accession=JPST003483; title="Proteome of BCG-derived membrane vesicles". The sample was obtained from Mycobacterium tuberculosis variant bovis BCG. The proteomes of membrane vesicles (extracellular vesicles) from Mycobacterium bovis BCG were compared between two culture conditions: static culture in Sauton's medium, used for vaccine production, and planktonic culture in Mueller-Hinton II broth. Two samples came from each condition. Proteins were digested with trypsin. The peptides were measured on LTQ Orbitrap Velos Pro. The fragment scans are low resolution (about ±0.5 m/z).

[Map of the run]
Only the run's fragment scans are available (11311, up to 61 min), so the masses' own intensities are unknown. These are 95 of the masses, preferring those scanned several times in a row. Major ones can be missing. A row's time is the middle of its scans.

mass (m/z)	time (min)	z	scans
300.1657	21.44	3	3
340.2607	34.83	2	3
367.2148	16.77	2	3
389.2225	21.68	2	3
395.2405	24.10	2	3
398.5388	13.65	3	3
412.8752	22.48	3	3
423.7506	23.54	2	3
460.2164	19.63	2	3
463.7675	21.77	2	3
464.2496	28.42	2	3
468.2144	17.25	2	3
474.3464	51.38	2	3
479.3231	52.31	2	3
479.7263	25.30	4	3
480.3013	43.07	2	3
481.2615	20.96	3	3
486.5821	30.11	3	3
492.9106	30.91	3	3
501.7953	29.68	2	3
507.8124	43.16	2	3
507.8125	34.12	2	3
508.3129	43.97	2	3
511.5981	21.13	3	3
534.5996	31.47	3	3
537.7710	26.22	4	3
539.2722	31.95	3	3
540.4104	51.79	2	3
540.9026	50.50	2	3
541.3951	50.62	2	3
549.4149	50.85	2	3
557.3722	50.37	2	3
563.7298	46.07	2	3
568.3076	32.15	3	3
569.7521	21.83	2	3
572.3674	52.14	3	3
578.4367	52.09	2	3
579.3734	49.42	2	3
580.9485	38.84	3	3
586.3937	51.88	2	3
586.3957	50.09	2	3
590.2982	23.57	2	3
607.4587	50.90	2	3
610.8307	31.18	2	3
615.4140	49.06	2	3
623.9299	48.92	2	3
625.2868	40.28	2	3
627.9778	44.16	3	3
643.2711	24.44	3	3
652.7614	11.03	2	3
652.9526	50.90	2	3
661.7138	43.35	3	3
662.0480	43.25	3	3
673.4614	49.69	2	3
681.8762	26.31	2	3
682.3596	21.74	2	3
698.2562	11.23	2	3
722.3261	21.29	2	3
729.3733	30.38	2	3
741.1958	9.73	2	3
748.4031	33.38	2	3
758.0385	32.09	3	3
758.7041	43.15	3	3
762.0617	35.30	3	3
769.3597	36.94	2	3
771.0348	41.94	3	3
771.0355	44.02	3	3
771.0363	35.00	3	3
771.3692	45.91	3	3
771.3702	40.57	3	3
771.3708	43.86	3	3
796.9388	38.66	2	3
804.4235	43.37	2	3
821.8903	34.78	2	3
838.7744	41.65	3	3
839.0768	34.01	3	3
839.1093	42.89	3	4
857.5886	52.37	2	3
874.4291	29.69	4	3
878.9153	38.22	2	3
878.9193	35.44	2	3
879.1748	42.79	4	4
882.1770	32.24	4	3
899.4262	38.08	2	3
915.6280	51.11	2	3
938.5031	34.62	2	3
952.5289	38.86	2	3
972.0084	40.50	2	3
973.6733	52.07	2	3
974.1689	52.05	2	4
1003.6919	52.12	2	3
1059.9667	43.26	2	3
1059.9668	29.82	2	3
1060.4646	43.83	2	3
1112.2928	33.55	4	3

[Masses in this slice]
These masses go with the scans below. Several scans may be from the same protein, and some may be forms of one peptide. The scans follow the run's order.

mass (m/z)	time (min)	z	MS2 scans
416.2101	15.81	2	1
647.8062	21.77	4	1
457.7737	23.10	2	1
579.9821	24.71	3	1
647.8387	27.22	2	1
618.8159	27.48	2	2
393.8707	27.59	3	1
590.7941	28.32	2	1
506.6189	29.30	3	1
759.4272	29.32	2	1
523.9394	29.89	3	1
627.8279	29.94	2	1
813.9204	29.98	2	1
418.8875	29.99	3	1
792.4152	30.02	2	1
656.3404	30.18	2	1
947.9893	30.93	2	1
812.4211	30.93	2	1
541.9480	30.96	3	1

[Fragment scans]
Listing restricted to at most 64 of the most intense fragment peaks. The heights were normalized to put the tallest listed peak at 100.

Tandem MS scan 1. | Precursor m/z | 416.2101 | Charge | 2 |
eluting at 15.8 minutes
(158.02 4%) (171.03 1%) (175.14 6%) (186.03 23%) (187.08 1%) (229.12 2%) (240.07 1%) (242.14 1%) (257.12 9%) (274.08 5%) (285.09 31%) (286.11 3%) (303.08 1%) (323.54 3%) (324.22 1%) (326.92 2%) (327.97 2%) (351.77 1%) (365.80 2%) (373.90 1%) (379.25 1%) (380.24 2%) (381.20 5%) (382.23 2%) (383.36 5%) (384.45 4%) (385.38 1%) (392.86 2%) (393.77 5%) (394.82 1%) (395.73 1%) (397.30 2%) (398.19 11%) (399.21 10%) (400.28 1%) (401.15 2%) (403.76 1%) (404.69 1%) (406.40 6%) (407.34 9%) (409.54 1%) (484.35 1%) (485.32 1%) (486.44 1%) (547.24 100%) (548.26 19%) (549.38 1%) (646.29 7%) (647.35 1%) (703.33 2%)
Peptide call: [Carbamidomethyl]-AGVPM[Oxidation]QR
Conf.: high, 85%
Close rivals: something else (very low, 15%)
Protein: Probable M18 family aminopeptidase 2 (apeB, P9WHT1) (or a close relative)
Identified fragments: y4 (547.24), b3 (285.09), b2 (186.03), y4 M+1 (548.26), prec-H2O(2+) (407.34), a3 (257.12), y5 (646.29), y1 (175.14), y4(2+) (274.08), y6 (703.33), b4 (382.23), y5 M+1 (647.35)

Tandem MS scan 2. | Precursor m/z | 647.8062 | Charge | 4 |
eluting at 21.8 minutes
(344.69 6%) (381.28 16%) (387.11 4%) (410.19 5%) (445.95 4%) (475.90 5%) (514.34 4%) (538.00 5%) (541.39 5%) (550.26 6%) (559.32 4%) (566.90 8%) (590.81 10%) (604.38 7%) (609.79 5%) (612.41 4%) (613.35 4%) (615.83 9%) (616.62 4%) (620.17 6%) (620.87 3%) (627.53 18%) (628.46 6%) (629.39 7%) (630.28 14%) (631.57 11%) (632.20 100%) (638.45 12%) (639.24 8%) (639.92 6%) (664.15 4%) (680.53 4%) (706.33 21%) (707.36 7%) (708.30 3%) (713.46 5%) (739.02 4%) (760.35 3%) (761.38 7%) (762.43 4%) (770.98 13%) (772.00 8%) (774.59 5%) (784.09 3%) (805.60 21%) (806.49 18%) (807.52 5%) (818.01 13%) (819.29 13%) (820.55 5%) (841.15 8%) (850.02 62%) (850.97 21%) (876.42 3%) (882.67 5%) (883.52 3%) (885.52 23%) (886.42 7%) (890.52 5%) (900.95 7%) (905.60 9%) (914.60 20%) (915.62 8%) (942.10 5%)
Peptide call: RLTTSM[Oxidation]LASADM[Oxidation]AHATHPNYPDR
Conf.: very high, 99%
Close rivals: none in contention
Protein: Probable M18 family aminopeptidase 2 (apeB, P9WHT1)
Identified fragments: y15(2+) (850.02), y16(2+) (885.52), b6 (706.33), b22(3+) or y22-H2O(3+) (805.60), b17(2+) (914.60), y6(2+) (381.28), y13(2+) (770.98), b7 (819.29), y16(3+) (590.81), b17-H2O(2+) (905.60), b6 M+1 (707.36), y6 (761.38), y11(2+) (639.92), y4 (550.26), y12(2+) (713.46), b8 (890.52), y6 M+1 (762.43), b5 (559.32), y3 (387.11)

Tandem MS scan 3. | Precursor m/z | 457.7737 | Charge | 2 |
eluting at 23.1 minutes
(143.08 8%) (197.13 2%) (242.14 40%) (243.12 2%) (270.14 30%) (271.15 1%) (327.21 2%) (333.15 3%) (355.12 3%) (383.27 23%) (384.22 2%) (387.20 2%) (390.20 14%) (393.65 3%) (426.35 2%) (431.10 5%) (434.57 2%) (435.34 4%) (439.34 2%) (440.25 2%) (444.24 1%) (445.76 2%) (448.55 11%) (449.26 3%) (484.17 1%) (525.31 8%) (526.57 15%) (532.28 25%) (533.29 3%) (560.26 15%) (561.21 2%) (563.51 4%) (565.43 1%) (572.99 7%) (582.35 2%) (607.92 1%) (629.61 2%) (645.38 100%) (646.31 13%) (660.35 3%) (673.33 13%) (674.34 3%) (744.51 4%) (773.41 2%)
Peptide call: [Carbamidomethyl]-IVLAAGGTR
Conf.: high, 85%
Close rivals: something else (very low, 15%)
Protein: Probable M18 family aminopeptidase 2 (apeB, P9WHT1)
Identified fragments: y7 (645.38), a2 (242.14), b2 (270.14), y6 (532.28), b3 (383.27), y4 (390.20), y7 M+1 (646.31), prec-H2O(2+) (448.55), a1 (143.08), b5 (525.31), y8 (744.51), y3 (333.15), y6 M+1 (533.29), b6 (582.35), b3 M+1 (384.22)

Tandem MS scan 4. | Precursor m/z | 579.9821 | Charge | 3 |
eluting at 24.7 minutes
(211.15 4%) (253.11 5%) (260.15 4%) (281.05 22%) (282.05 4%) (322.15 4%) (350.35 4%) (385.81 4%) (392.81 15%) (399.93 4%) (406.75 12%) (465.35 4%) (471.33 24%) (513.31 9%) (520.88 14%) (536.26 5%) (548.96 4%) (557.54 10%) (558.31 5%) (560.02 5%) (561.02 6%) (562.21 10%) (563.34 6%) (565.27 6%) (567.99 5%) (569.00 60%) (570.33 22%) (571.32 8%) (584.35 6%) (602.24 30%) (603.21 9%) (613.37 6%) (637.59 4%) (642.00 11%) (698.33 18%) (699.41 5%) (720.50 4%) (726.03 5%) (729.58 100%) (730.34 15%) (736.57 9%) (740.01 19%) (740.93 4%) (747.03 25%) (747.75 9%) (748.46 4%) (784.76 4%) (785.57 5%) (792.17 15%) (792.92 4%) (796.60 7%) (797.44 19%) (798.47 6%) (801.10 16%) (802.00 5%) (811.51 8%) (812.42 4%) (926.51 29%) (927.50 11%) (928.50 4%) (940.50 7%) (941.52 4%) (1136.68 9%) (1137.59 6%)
Peptide call: HE[Methyl]PSHPIEVNAGPVLK
Conf.: high, 90%
Close rivals: none in contention
Protein: Probable M18 family aminopeptidase 2 (apeB, P9WHT1)
Identified fragments: y14(2+) (729.58), y11(2+) (569.00), b5 (602.24), y9 (926.51), b8(2+) (471.33), b2 (281.05), y8 (797.44), b14(2+) (740.01), y7 (698.33), y15(2+) (801.10), b7(2+) (406.75), b12(2+) (642.00), y9 M+1 (927.50), b5 M+1 (603.21), y5 (513.31), y11 (1136.68), b15(2+) (796.60), y8 M+1 (798.47), y11 M+1 (1137.59), b11(2+) (613.37), y6 (584.35), a2 (253.11), y2 (260.15), y12(2+) (637.59)

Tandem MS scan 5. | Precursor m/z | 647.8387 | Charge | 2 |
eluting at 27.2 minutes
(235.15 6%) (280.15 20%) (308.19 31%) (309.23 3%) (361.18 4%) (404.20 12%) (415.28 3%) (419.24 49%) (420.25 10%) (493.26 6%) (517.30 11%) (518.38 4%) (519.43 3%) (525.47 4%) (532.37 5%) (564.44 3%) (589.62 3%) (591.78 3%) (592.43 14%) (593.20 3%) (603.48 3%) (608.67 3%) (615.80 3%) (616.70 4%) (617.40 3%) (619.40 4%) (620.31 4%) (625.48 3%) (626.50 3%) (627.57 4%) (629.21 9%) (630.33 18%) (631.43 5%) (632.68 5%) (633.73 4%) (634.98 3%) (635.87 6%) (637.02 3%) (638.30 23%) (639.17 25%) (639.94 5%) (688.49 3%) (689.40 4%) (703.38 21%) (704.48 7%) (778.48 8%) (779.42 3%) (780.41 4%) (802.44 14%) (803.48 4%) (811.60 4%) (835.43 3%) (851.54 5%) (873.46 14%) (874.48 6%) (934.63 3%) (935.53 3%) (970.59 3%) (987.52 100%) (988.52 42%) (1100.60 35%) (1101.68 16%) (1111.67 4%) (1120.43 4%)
Peptide call: H[Carbamidomethyl]INAVWGVGER
Conf.: moderate, 70%
Close rivals: [Carbamidomethyl]-HINAVWGVGER (very low, 20%)
Localization is not certain.
Protein: Probable M18 family aminopeptidase 2 (apeB, P9WHT1)
Identified fragments for the leading candidate: y9 (987.52), y9 M+1 (988.52), y10 (1100.60), b2 (308.19), prec-H2O(2+) (639.17), y6 (703.38), a2 (280.15), y10 M+1 (1101.68), b5 (592.43), y8 (873.46), y7 (802.44), b3-H2O (404.20), y5 (517.30), b6 (778.48), y6 M+1 (704.48), b4 (493.26), y8 M+1 (874.48), y7 M+1 (803.48), y5 M+1 (518.38), y3 (361.18), b8 (934.63), b7 (835.43), y9-NH3 (970.59), b6 M+1 (779.42)

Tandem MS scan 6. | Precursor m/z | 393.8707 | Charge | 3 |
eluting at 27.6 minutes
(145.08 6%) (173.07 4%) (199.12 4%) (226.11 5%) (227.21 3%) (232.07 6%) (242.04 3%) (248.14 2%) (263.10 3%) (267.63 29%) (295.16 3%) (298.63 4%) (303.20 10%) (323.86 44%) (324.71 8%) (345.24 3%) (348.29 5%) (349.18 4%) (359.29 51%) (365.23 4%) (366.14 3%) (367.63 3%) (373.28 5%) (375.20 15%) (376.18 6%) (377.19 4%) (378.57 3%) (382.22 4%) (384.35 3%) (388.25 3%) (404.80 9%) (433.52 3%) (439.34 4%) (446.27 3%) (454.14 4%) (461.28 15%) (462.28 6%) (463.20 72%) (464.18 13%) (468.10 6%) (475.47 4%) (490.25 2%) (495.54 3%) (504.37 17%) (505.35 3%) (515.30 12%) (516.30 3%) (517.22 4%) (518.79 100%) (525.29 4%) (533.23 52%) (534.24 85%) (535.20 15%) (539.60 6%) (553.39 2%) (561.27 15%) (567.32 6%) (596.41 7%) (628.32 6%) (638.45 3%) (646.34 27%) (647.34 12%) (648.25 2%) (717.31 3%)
Peptide call: TAAAFALAC[Carbamidomethyl]QR
Conf.: very high, 99%
Close rivals: none in contention
Protein: Probable M18 family aminopeptidase 2 (apeB, P9WHT1)
Identified fragments: y4 (534.24), y3 (463.20), b6 (533.23), b8(2+) (359.29), b7(2+) (323.86), y4(2+) or b6(2+) (267.63), b7 (646.34), y9(2+) (504.37), y4 M+1 (535.20), y3 M+1 (464.18), b6-H2O (515.30), y2 (303.20), a2 (145.08), b3-H2O (226.11), y4-NH3 (517.22), b2 (173.07), b8 (717.31)

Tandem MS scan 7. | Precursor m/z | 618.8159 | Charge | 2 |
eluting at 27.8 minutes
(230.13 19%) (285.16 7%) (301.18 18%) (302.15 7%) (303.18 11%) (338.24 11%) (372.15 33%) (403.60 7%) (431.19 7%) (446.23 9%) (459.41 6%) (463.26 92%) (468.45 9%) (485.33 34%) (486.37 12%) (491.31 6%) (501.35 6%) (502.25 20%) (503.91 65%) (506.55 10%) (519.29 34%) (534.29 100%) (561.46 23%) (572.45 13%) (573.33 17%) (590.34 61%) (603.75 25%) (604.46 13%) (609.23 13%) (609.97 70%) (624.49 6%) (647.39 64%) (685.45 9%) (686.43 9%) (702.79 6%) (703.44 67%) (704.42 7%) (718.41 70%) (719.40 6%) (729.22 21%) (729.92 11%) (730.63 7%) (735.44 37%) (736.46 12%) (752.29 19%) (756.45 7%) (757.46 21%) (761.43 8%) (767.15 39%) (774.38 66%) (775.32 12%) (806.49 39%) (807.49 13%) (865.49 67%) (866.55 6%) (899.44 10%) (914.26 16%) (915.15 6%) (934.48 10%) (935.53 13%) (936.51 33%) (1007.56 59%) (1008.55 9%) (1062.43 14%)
Compared with scan 6, this peptide measures about 57.03 Da heavier. Recurring here: that scan's y2, y3 and y4. Moved by the same mass: scan 6's b2 to 230.13, b6 to 590.34, b7 to 703.44, b8 to 774.38.
Peptide call: [Carbamidomethyl]-TAAAFALAC[Carbamidomethyl]QR
Conf.: low, 55%
Close rivals: something else (low, 45%)
Protein: Probable M18 family aminopeptidase 2 (apeB, P9WHT1), if the peptide is right
Identified fragments: y4 (534.29), y3 (463.26), prec-H2O(2+) (609.97), y6 (718.41), y7 (865.49), b7 (703.44), b8 (774.38), y5 (647.39), b6 (590.34), y9 (1007.56), b5 (519.29), y8 (936.51), b4 (372.15), b2 (230.13), b3 (301.18), b10 (1062.43), b8 M+1 (775.32), y2 (303.18), b9 (934.48), b7-H2O (685.45), y3-NH3 (446.23), y9 M+1 (1008.55), b8-H2O (756.45), b7 M+1 (704.42), y2-H2O (285.16), b5-H2O (501.35), a5 (491.31), y6 M+1 (719.40), y7 M+1 (866.55)

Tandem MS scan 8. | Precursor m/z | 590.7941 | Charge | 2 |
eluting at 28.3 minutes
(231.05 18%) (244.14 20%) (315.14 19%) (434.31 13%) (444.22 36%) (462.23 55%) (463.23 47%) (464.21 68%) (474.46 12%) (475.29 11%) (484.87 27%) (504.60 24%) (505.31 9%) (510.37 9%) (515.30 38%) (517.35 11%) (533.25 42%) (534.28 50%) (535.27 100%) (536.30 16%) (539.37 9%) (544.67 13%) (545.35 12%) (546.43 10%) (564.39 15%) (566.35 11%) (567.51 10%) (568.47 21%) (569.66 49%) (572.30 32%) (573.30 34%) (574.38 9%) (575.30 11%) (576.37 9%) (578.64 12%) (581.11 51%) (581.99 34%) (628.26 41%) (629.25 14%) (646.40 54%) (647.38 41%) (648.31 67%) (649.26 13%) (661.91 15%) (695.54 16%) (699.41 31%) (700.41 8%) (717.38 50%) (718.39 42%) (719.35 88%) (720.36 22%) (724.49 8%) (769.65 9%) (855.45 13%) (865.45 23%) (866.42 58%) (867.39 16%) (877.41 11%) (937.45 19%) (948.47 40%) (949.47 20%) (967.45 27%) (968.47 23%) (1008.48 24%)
Compared with scan 6, the neutral mass is about 0.98 Da heavier. Recurring here: scan 6's b6, b7 and b8.
Peptide call: TAAAFALAC[Carbamidomethyl]Q[Deamidated]R
Conf.: very high, 99%
Close rivals: none in contention
Protein: Probable M18 family aminopeptidase 2 (apeB, P9WHT1)
Identified fragments: y4 (535.27), y6 (719.35), y3 (464.21), y5 (648.31), y7 (866.42), b5 (462.23), b7 (646.40), b8 (717.38), b6 (533.25), b6-H2O (515.30), b5-H2O (444.22), b8-H2O (699.41), y9 (1008.48), y6 M+1 (720.36), b3 (244.14), y8 (937.45), b4 (315.14), y7 M+1 (867.39), y4 M+1 (536.30), y5 M+1 (649.26), b9 (877.41), b8-H2O M+1 (700.41)

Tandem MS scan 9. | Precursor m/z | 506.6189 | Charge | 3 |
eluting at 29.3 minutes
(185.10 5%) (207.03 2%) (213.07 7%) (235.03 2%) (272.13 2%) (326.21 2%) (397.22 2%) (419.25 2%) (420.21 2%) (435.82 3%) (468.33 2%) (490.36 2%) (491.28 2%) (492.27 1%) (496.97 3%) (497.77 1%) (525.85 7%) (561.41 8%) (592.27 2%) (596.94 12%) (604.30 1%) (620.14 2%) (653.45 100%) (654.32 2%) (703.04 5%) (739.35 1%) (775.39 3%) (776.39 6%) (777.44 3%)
Peptide call: IVLAAGGTREDFLR
Conf.: very high, 99%
Close rivals: none in contention
Protein: Probable M18 family aminopeptidase 2 (apeB, P9WHT1)
Identified fragments: y12(2+) (653.45), y11(2+) (596.94), y10(2+) (561.41), b2 (213.07), y9(2+) (525.85), a2 (185.10), y13(2+) (703.04), b5 (468.33)

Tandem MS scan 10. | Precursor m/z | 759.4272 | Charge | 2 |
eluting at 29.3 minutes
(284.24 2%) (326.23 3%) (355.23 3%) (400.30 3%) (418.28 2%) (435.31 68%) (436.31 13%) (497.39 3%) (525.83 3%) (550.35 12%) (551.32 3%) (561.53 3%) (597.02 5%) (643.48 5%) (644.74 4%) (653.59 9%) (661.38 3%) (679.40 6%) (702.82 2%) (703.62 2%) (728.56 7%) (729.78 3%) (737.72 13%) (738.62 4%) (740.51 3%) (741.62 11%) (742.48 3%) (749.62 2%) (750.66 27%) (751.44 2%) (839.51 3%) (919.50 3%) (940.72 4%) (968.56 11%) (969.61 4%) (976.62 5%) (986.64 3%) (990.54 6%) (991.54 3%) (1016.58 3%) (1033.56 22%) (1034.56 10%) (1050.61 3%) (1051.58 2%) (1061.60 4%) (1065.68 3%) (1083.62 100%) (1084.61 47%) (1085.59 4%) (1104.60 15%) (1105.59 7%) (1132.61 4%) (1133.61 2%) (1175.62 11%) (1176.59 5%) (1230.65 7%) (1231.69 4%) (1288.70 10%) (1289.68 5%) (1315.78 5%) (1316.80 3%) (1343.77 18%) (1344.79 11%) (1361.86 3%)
Same neutral mass as scan 9, in a different charge state and at about the same time. The peaks in common include that scan's y9(2+), y11(2+) and y12(2+).
Peptide call: IVLAAGGTREDFLR
Conf.: very high, 99%
Close rivals: none in contention
Protein: Probable M18 family aminopeptidase 2 (apeB, P9WHT1)
Identified fragments: b11 (1083.62), y3 (435.31), b11 M+1 (1084.61), prec-H2O(2+) (750.66), y9-NH3 (1033.56), b13 (1343.77), y10-NH3 (1104.60), y3 M+1 (436.31), y4 (550.35), b10 (968.56), b13 M+1 (1344.79), y11-NH3 (1175.62), y9-NH3 M+1 (1034.56), y12-NH3 (1288.70), y12(2+) (653.59), y10-NH3 M+1 (1105.59), b12 (1230.65), y5 (679.40), y12-NH3 M+1 (1289.68), a13 (1315.78), y11(2+) (597.02), y11-NH3 M+1 (1176.59), b10 M+1 (969.61), b12 M+1 (1231.69), y9 (1050.61), y9(2+) (525.83), b9 (839.51), y4 M+1 (551.32), b3 (326.23), b11-H2O (1065.68), y5-H2O (661.38), y7-NH3 (919.50), y3-NH3 (418.28), y9 M+1 (1051.58)

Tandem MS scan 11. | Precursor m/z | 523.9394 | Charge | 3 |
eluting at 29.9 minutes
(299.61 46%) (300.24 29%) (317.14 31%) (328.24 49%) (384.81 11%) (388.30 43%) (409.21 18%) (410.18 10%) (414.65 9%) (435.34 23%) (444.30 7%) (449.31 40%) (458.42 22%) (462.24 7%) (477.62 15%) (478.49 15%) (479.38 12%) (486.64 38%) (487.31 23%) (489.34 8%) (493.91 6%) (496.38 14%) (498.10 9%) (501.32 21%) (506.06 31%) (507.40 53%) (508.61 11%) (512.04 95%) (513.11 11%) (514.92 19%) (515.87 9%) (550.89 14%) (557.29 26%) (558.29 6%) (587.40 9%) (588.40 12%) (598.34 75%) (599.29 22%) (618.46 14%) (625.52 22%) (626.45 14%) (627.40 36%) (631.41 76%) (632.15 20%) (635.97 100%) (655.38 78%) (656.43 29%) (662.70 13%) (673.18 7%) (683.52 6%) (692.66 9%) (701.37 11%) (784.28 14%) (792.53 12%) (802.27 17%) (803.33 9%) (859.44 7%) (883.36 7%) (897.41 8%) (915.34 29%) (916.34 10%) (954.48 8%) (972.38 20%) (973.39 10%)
Peptide call: ADLPC[Carbamidomethyl]GSTIGPLAAAR
Conf.: very high, 99%
Close rivals: none in contention
Protein: Probable M18 family aminopeptidase 2 (apeB, P9WHT1)
Identified fragments: y13(2+) (635.97), y7 (655.38), y6 (598.34), y11(2+) (507.40), y7(2+) (328.24), y4 (388.30), b9-H2O(2+) (449.31), b10(2+) (486.64), b13(2+) (627.40), y3 (317.14), y7 M+1 (656.43), b9 (915.34), b5 (557.29), y9(2+) (435.34), y6 M+1 (599.29), b9(2+) (458.42), y5 (501.32), b10 (972.38), b8 (802.27), b13-H2O(2+) (618.46), y8(2+) (384.81), b7 (701.37), b10 M+1 (973.39), b9 M+1 (916.34), y12(2+) (587.40), b8 M+1 (803.33), y14(2+) (692.66), b10-H2O (954.48), b5 M+1 (558.29)

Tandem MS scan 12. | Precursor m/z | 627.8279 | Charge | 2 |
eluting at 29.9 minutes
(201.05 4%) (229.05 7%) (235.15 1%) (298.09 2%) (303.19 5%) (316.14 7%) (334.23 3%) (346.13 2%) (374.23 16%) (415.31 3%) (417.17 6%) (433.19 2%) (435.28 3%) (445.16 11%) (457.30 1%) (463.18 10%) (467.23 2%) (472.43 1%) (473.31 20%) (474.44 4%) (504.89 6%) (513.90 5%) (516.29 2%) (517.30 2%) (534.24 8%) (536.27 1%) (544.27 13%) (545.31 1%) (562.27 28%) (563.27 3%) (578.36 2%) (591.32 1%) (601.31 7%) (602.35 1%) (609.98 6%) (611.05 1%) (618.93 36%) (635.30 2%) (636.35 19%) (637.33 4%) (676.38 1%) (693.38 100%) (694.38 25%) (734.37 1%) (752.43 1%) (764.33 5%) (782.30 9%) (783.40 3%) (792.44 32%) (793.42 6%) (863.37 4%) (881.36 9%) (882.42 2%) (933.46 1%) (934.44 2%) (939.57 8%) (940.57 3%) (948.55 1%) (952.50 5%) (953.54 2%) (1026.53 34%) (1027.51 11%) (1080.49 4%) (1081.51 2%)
Peptide call: VESFVGYVAQR
Conf.: very high, 99%
Close rivals: none in contention
Protein: Probable M18 family aminopeptidase 2 (apeB, P9WHT1)
Identified fragments: y6 (693.38), prec-H2O(2+) (618.93), y9 (1026.53), y7 (792.44), b5 (562.27), y6 M+1 (694.38), y4 (473.31), y5 (636.35), y3 (374.23), b5-H2O (544.27), y9 M+1 (1027.51), b4-H2O (445.16), b4 (463.18), b8 (881.36), b7 (782.30), y8 (939.57), a5 (534.24), b2 (229.05), b6-H2O (601.31), b3 (316.14), y7 M+1 (793.42), y2 (303.19), b7-H2O (764.33), y9(2+) (513.90), b9 (952.50), b8-H2O (863.37), b10 (1080.49), y4 M+1 (474.44), a2 (201.05), y5 M+1 (637.33), a4 (435.28), b5 M+1 (563.27), y8 M+1 (940.57), b7 M+1 (783.40), y10(2+) (578.36), b3-H2O (298.09), b8 M+1 (882.42), b9 M+1 (953.54), b9-H2O (934.44), b10 M+1 (1081.51), b5-H2O M+1 (545.31), b6-H2O M+1 (602.35)

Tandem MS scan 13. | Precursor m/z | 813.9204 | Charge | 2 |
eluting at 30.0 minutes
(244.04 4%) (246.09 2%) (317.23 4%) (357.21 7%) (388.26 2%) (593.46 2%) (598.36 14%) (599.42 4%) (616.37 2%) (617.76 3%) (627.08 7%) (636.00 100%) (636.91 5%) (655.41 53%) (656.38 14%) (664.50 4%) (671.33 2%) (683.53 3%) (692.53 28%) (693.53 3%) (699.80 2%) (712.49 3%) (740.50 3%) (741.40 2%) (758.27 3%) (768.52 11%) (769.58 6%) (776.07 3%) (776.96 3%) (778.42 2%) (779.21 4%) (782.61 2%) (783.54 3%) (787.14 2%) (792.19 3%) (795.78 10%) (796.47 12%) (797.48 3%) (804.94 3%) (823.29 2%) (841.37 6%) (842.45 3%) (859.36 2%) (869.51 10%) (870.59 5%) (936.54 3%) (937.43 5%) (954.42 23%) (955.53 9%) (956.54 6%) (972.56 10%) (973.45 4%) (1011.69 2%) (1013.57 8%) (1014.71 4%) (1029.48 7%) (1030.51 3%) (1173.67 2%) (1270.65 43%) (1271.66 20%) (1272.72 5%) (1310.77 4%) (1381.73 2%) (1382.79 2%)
Peptide call: [Carbamidomethyl]-ADLPC[Carbamidomethyl]GSTIGPLAAAR
Conf.: low, 40%
Close rivals: AD[Carbamidomethyl]LPC[Carbamidomethyl]GSTIGPLAAAR (very low, 30%); something else (very low, 30%)
Localization is not certain.
Protein: Probable M18 family aminopeptidase 2 (apeB, P9WHT1), if the peptide is right
Identified fragments for the leading candidate: y13(2+) (636.00), y7 (655.41), y13 (1270.65), y14(2+) (692.53), b9-H2O (954.42), y13 M+1 (1271.66), y6 (598.36), y7 M+1 (656.38), y8 (768.52), y9 (869.51), b9 (972.56), b9-H2O M+1 (955.53), y11 (1013.57), b10 (1029.48), b3 (357.21), y8 M+1 (769.58), b8-H2O (841.37), y9 M+1 (870.59), b13 (1310.77), b9 M+1 (973.45), y6 M+1 (599.42), b2 (244.04), y3 (317.23), y11 M+1 (1014.71), b10 M+1 (1030.51), b7 (758.27), b8-H2O M+1 (842.45), prec-H2O(2+) (804.94), y12 (1173.67), y4 (388.26), b14 (1381.73), b8 (859.36), b6 (671.33), y2 (246.09)

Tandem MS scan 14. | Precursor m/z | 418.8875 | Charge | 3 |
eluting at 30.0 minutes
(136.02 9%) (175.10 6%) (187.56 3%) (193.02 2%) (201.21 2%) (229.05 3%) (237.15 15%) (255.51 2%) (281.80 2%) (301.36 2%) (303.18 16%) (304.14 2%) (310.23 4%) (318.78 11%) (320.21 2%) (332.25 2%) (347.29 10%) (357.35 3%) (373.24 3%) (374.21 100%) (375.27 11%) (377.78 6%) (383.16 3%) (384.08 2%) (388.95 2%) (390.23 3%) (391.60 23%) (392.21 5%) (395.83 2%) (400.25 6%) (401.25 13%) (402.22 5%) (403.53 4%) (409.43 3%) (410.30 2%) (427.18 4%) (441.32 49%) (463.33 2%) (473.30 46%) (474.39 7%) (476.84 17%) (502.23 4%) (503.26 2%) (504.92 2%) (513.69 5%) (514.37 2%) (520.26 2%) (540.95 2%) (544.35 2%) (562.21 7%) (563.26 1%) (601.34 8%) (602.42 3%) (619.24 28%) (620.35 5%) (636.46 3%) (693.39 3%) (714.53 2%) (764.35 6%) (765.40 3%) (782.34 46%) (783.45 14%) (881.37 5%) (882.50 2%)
The same neutral mass as scan 12, in a different charge state and at about the same time. Recurring here: scan 12's b7, b8, y2, y3, y4, y5, y6 and y9(2+).
Peptide call: VESFVGYVAQR
Conf.: very high, 99%
Close rivals: none in contention
Protein: Probable M18 family aminopeptidase 2 (apeB, P9WHT1)
Identified fragments: y3 (374.21), b8(2+) (441.32), b7 (782.34), y4 (473.30), b6 (619.24), b7(2+) (391.60), b9(2+) (476.84), y2 (303.18), y4(2+) (237.15), b7 M+1 (783.45), y5(2+) (318.78), y3 M+1 (375.27), y6(2+) (347.29), imm. Y (136.02), b6-H2O (601.34), b5 (562.21), y4 M+1 (474.39), b7-H2O (764.35), y1 (175.10), y9(2+) (513.69), b6 M+1 (620.35), b8 (881.37), y5 (636.46), b6-H2O M+1 (602.42), b2 (229.05), b7-H2O M+1 (765.40), y3(2+) (187.56), y6 (693.39), b4 (463.33), b5(2+) (281.80), b8 M+1 (882.50), b5 M+1 (563.26)

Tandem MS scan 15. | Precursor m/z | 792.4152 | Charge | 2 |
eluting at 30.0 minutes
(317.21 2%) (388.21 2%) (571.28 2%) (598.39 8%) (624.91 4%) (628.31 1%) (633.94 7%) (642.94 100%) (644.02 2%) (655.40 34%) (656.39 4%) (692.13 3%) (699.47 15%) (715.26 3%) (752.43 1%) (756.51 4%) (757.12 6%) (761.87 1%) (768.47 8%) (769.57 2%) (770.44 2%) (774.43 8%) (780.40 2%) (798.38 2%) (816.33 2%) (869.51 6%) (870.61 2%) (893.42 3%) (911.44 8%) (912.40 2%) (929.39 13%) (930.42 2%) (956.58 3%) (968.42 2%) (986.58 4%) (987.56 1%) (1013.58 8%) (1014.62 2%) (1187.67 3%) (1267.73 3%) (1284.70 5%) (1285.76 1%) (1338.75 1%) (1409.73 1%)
Relative to scan 11, the neutral mass is about 14.02 Da heavier. Shared peaks include that scan's y3, y4, y6 and y7. Shifted by that mass: scan 11's b5 to 571.28, b7 to 715.26, b8 to 816.33, b9 to 929.39, b10 to 986.58.
Peptide call: ADLPC[Propionamide]GSTIGPLAAAR
Conf.: high, 90%
Close rivals: none in contention
Protein: Probable M18 family aminopeptidase 2 (apeB, P9WHT1)
Identified fragments: y13(2+) (642.94), y7 (655.40), y14(2+) (699.47), b9 (929.39), y6 (598.39), y8 (768.47), y11 (1013.58), b9-H2O (911.44), y13-H2O(2+) (633.94), y9 (869.51), y15(2+) (757.12), y13 (1284.70), y7 M+1 (656.39), b10 (986.58), y10 (956.58), y12 (1187.67), b7 (715.26), b8 (816.33), b10-H2O (968.42), b9 M+1 (930.42), y3 (317.21), b5 (571.28), y11 M+1 (1014.62), y8 M+1 (769.57), y4 (388.21), b8-H2O (798.38), y9 M+1 (870.61), y13 M+1 (1285.76), b15 (1409.73), b6 (628.31), b10 M+1 (987.56), b14 (1338.75)

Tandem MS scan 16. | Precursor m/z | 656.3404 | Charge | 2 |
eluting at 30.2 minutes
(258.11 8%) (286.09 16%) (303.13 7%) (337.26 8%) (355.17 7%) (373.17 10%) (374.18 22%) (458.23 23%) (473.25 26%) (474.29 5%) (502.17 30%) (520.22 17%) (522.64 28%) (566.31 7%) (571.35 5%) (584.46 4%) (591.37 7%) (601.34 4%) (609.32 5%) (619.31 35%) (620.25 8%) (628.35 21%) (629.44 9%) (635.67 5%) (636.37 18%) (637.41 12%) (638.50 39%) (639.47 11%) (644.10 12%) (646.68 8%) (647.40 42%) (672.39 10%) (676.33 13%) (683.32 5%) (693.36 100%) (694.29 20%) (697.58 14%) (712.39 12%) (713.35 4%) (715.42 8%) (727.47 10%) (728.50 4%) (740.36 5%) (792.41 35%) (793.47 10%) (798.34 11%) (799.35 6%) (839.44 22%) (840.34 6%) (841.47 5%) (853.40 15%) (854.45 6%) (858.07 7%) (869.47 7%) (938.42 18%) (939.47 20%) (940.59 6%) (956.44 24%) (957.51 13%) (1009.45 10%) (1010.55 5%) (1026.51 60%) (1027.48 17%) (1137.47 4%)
Relative to scan 12, the neutral mass is about 57.03 Da heavier. Shared peaks include that scan's y2, y3, y4, y5, y6, y7, y8 and y9. Shifted by that mass: that scan's b2 to 286.09, b3 to 373.17, b4 to 520.22, b5 to 619.31, b7 to 839.44.
Peptide call: [Carbamidomethyl]-VESFVGYVAQR
Conf.: moderate, 65%
Close rivals: VE[Carbamidomethyl]SFVGYVAQR (very low, 5%); something else (very low, 30%)
Localization is not certain.
Protein: Probable M18 family aminopeptidase 2 (apeB, P9WHT1), if the peptide is right
Identified fragments for the leading candidate: y6 (693.36), y9 (1026.51), prec-H2O(2+) (647.40), y7 (792.41), b5 (619.31), b4-H2O (502.17), y4 (473.25), b7 (839.44), y3 (374.18), y8 (939.47), y6 M+1 (694.29), b8 (938.42), y5 (636.37), y9 M+1 (1027.48), b4 (520.22), b2 (286.09), b6 (676.33), y7 M+1 (793.47), b9 (1009.45), b3 (373.17), a2 (258.11), b5 M+1 (620.25), b3-H2O (355.17), y2 (303.13), a5 (591.37), b7 M+1 (840.34), y8 M+1 (940.59), y4 M+1 (474.29), b9 M+1 (1010.55), b5-H2O (601.34)

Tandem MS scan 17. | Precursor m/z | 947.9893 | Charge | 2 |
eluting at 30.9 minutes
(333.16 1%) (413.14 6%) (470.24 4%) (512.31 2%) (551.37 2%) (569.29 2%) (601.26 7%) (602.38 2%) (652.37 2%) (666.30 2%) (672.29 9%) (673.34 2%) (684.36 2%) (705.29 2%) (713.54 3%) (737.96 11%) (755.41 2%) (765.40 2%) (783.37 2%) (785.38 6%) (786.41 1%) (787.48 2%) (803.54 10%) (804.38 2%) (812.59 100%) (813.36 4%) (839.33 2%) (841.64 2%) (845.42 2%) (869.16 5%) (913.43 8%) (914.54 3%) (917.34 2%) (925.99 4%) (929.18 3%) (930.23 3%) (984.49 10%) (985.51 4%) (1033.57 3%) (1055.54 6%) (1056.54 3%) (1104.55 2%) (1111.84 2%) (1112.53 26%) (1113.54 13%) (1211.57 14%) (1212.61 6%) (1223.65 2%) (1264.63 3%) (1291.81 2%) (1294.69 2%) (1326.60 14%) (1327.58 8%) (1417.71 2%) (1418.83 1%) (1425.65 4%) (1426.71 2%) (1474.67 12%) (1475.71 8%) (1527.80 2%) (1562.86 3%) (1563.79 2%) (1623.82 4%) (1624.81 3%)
Peptide call: TGIPTVDVGAAQLAMHSAR
Conf.: very high, 99%
Close rivals: none in contention
Protein: Probable M18 family aminopeptidase 2 (apeB, P9WHT1)
Identified fragments: y16(2+) (812.59), y11 (1112.53), y12 (1211.57), y13 (1326.60), y11 M+1 (1113.54), y9 (984.49), y16-H2O(2+) (803.54), y6 (672.29), y13 M+1 (1327.58), y8 (913.43), y5 (601.26), y12 M+1 (1212.61), y7 (785.38), y10 (1055.54), y17(2+) (869.16), y9 M+1 (985.51), y16 (1623.82), y16 M+1 (1624.81), y10 M+1 (1056.54), b16 (1562.86), y8 M+1 (914.54), y6 M+1 (673.34), b6 (569.29), b7 (684.36), b13 (1223.65), b8 (783.37), b6-H2O (551.37), y5 M+1 (602.38), b8-H2O (765.40), b7-H2O (666.30), b16 M+1 (1563.79), b14 (1294.69), y7 M+1 (786.41), y3 (333.16)

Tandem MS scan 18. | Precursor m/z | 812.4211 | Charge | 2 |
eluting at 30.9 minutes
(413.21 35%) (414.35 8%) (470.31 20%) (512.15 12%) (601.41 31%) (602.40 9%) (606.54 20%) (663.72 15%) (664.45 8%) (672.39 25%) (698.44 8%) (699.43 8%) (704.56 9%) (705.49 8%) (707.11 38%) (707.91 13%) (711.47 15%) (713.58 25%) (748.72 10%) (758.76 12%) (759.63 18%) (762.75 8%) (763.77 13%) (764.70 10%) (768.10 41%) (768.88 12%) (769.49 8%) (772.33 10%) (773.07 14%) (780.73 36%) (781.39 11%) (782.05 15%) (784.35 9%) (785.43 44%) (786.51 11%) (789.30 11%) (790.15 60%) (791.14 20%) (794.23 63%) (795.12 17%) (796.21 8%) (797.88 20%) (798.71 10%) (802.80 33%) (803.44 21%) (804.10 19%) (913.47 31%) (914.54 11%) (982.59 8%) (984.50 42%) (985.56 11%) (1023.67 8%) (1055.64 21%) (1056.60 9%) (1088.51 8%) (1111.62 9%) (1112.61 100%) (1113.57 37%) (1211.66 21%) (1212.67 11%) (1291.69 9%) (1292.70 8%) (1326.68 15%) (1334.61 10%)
Compared with scan 17, this peptide measures about 271.14 Da lighter. Recurring here: that scan's y6, y7, y8, y9, y10, y11, y12 and y13. Shifted by that mass: that scan's b7 to 413.21 (b4 here), b14 to 1023.67 (b11 here), b16 to 1291.69 (b13 here).
Peptide call: PTVDVGAAQLAMHSAR
Conf.: very high, 99%
Close rivals: none in contention
Protein: Probable M18 family aminopeptidase 2 (apeB, P9WHT1)
Identified fragments: y11 (1112.61), y7 (785.43), y9 (984.50), y11 M+1 (1113.57), b4 (413.21), y5 (601.41), y8 (913.47), y6 (672.39), y14(2+) (713.58), prec-H2O(2+) (803.44), y10 (1055.64), y12 (1211.66), y4 (470.31), y12(2+) (606.54), y13 (1326.68), b8 (711.47), y8 M+1 (914.54), y9 M+1 (985.56), y12 M+1 (1212.67), y7 M+1 (786.51), y5 M+1 (602.40), b13 (1291.69), y10 M+1 (1056.60), b11 (1023.67), b13 M+1 (1292.70), b4 M+1 (414.35)

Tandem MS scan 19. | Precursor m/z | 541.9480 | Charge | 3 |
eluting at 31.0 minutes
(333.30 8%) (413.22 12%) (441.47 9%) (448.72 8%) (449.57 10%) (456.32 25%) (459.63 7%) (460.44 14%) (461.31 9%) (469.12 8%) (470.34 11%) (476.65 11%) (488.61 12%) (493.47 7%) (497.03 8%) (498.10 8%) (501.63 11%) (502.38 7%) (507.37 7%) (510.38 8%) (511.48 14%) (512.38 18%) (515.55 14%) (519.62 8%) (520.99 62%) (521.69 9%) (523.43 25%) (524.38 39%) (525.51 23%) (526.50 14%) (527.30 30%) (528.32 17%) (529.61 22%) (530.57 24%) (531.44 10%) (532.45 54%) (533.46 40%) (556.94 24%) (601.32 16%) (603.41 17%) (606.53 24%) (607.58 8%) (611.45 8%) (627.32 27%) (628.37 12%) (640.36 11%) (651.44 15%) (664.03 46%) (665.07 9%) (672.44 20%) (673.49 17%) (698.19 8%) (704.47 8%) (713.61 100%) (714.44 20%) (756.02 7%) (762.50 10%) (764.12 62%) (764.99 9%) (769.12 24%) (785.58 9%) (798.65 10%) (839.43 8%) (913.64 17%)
The same neutral mass as scan 18, at another charge and at about the same time. Shared peaks include scan 18's b4, y4, y5, y6, y7, y8, y12(2+) and y14(2+).
Peptide call: PTVDVGAAQLAMHSAR
Conf.: very high, 99%
Close rivals: none in contention
Protein: Probable M18 family aminopeptidase 2 (apeB, P9WHT1)
Identified fragments: y14(2+) (713.61), y15(2+) (764.12), y13(2+) (664.03), y11(2+) (556.94), y12(2+) (606.53), y6 (672.44), b5 or b11(2+) (512.38), y8 (913.64), y5 (601.32), b4 (413.22), y4 (470.34), b7 (640.36), y7 (785.58), y3 (333.30), b9 (839.43)

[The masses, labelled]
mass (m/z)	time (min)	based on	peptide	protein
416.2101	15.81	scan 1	[Carbamidomethyl]-AGVPM[Oxidation]QR	apeB (or a close relative)
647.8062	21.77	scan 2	RLTTSM[Oxidation]LASADM[Oxidation]AHATHPNYPDR	apeB
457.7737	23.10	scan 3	[Carbamidomethyl]-IVLAAGGTR	apeB
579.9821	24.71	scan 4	HE[Methyl]PSHPIEVNAGPVLK	apeB
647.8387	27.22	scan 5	H[Carbamidomethyl]INAVWGVGER (site uncertain)	apeB
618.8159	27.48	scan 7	[Carbamidomethyl]-TAAAFALAC[Carbamidomethyl]QR (uncertain)	apeB, if the peptide is right
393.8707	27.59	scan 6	TAAAFALAC[Carbamidomethyl]QR	apeB
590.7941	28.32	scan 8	TAAAFALAC[Carbamidomethyl]Q[Deamidated]R	apeB
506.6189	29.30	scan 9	IVLAAGGTREDFLR	apeB
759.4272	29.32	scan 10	IVLAAGGTREDFLR	apeB
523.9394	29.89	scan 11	ADLPC[Carbamidomethyl]GSTIGPLAAAR	apeB
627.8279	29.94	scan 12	VESFVGYVAQR	apeB
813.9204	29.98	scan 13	[Carbamidomethyl]-ADLPC[Carbamidomethyl]GSTIGPLAAAR (only a guess)	apeB, if the peptide is right
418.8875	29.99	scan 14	VESFVGYVAQR	apeB
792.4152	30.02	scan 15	ADLPC[Propionamide]GSTIGPLAAAR	apeB
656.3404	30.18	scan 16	[Carbamidomethyl]-VESFVGYVAQR (uncertain)	apeB, if the peptide is right
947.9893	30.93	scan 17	TGIPTVDVGAAQLAMHSAR	apeB
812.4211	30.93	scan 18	PTVDVGAAQLAMHSAR	apeB
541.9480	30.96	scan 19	PTVDVGAAQLAMHSAR	apeB

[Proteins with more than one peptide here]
- Scans 1, 2, 3, 4, 5, 6, 8, 9, 10, 11, 12, 14, 15, 17, 18 and 19: 11 peptides of Probable M18 family aminopeptidase 2 (apeB, P9WHT1). These scans cover residues 168-189, 286-338, 351-368 and 373-407 of its 433 residues. 1 of the peptides could also come from a close relative. Scans 7, 13 and 16 may belong here too.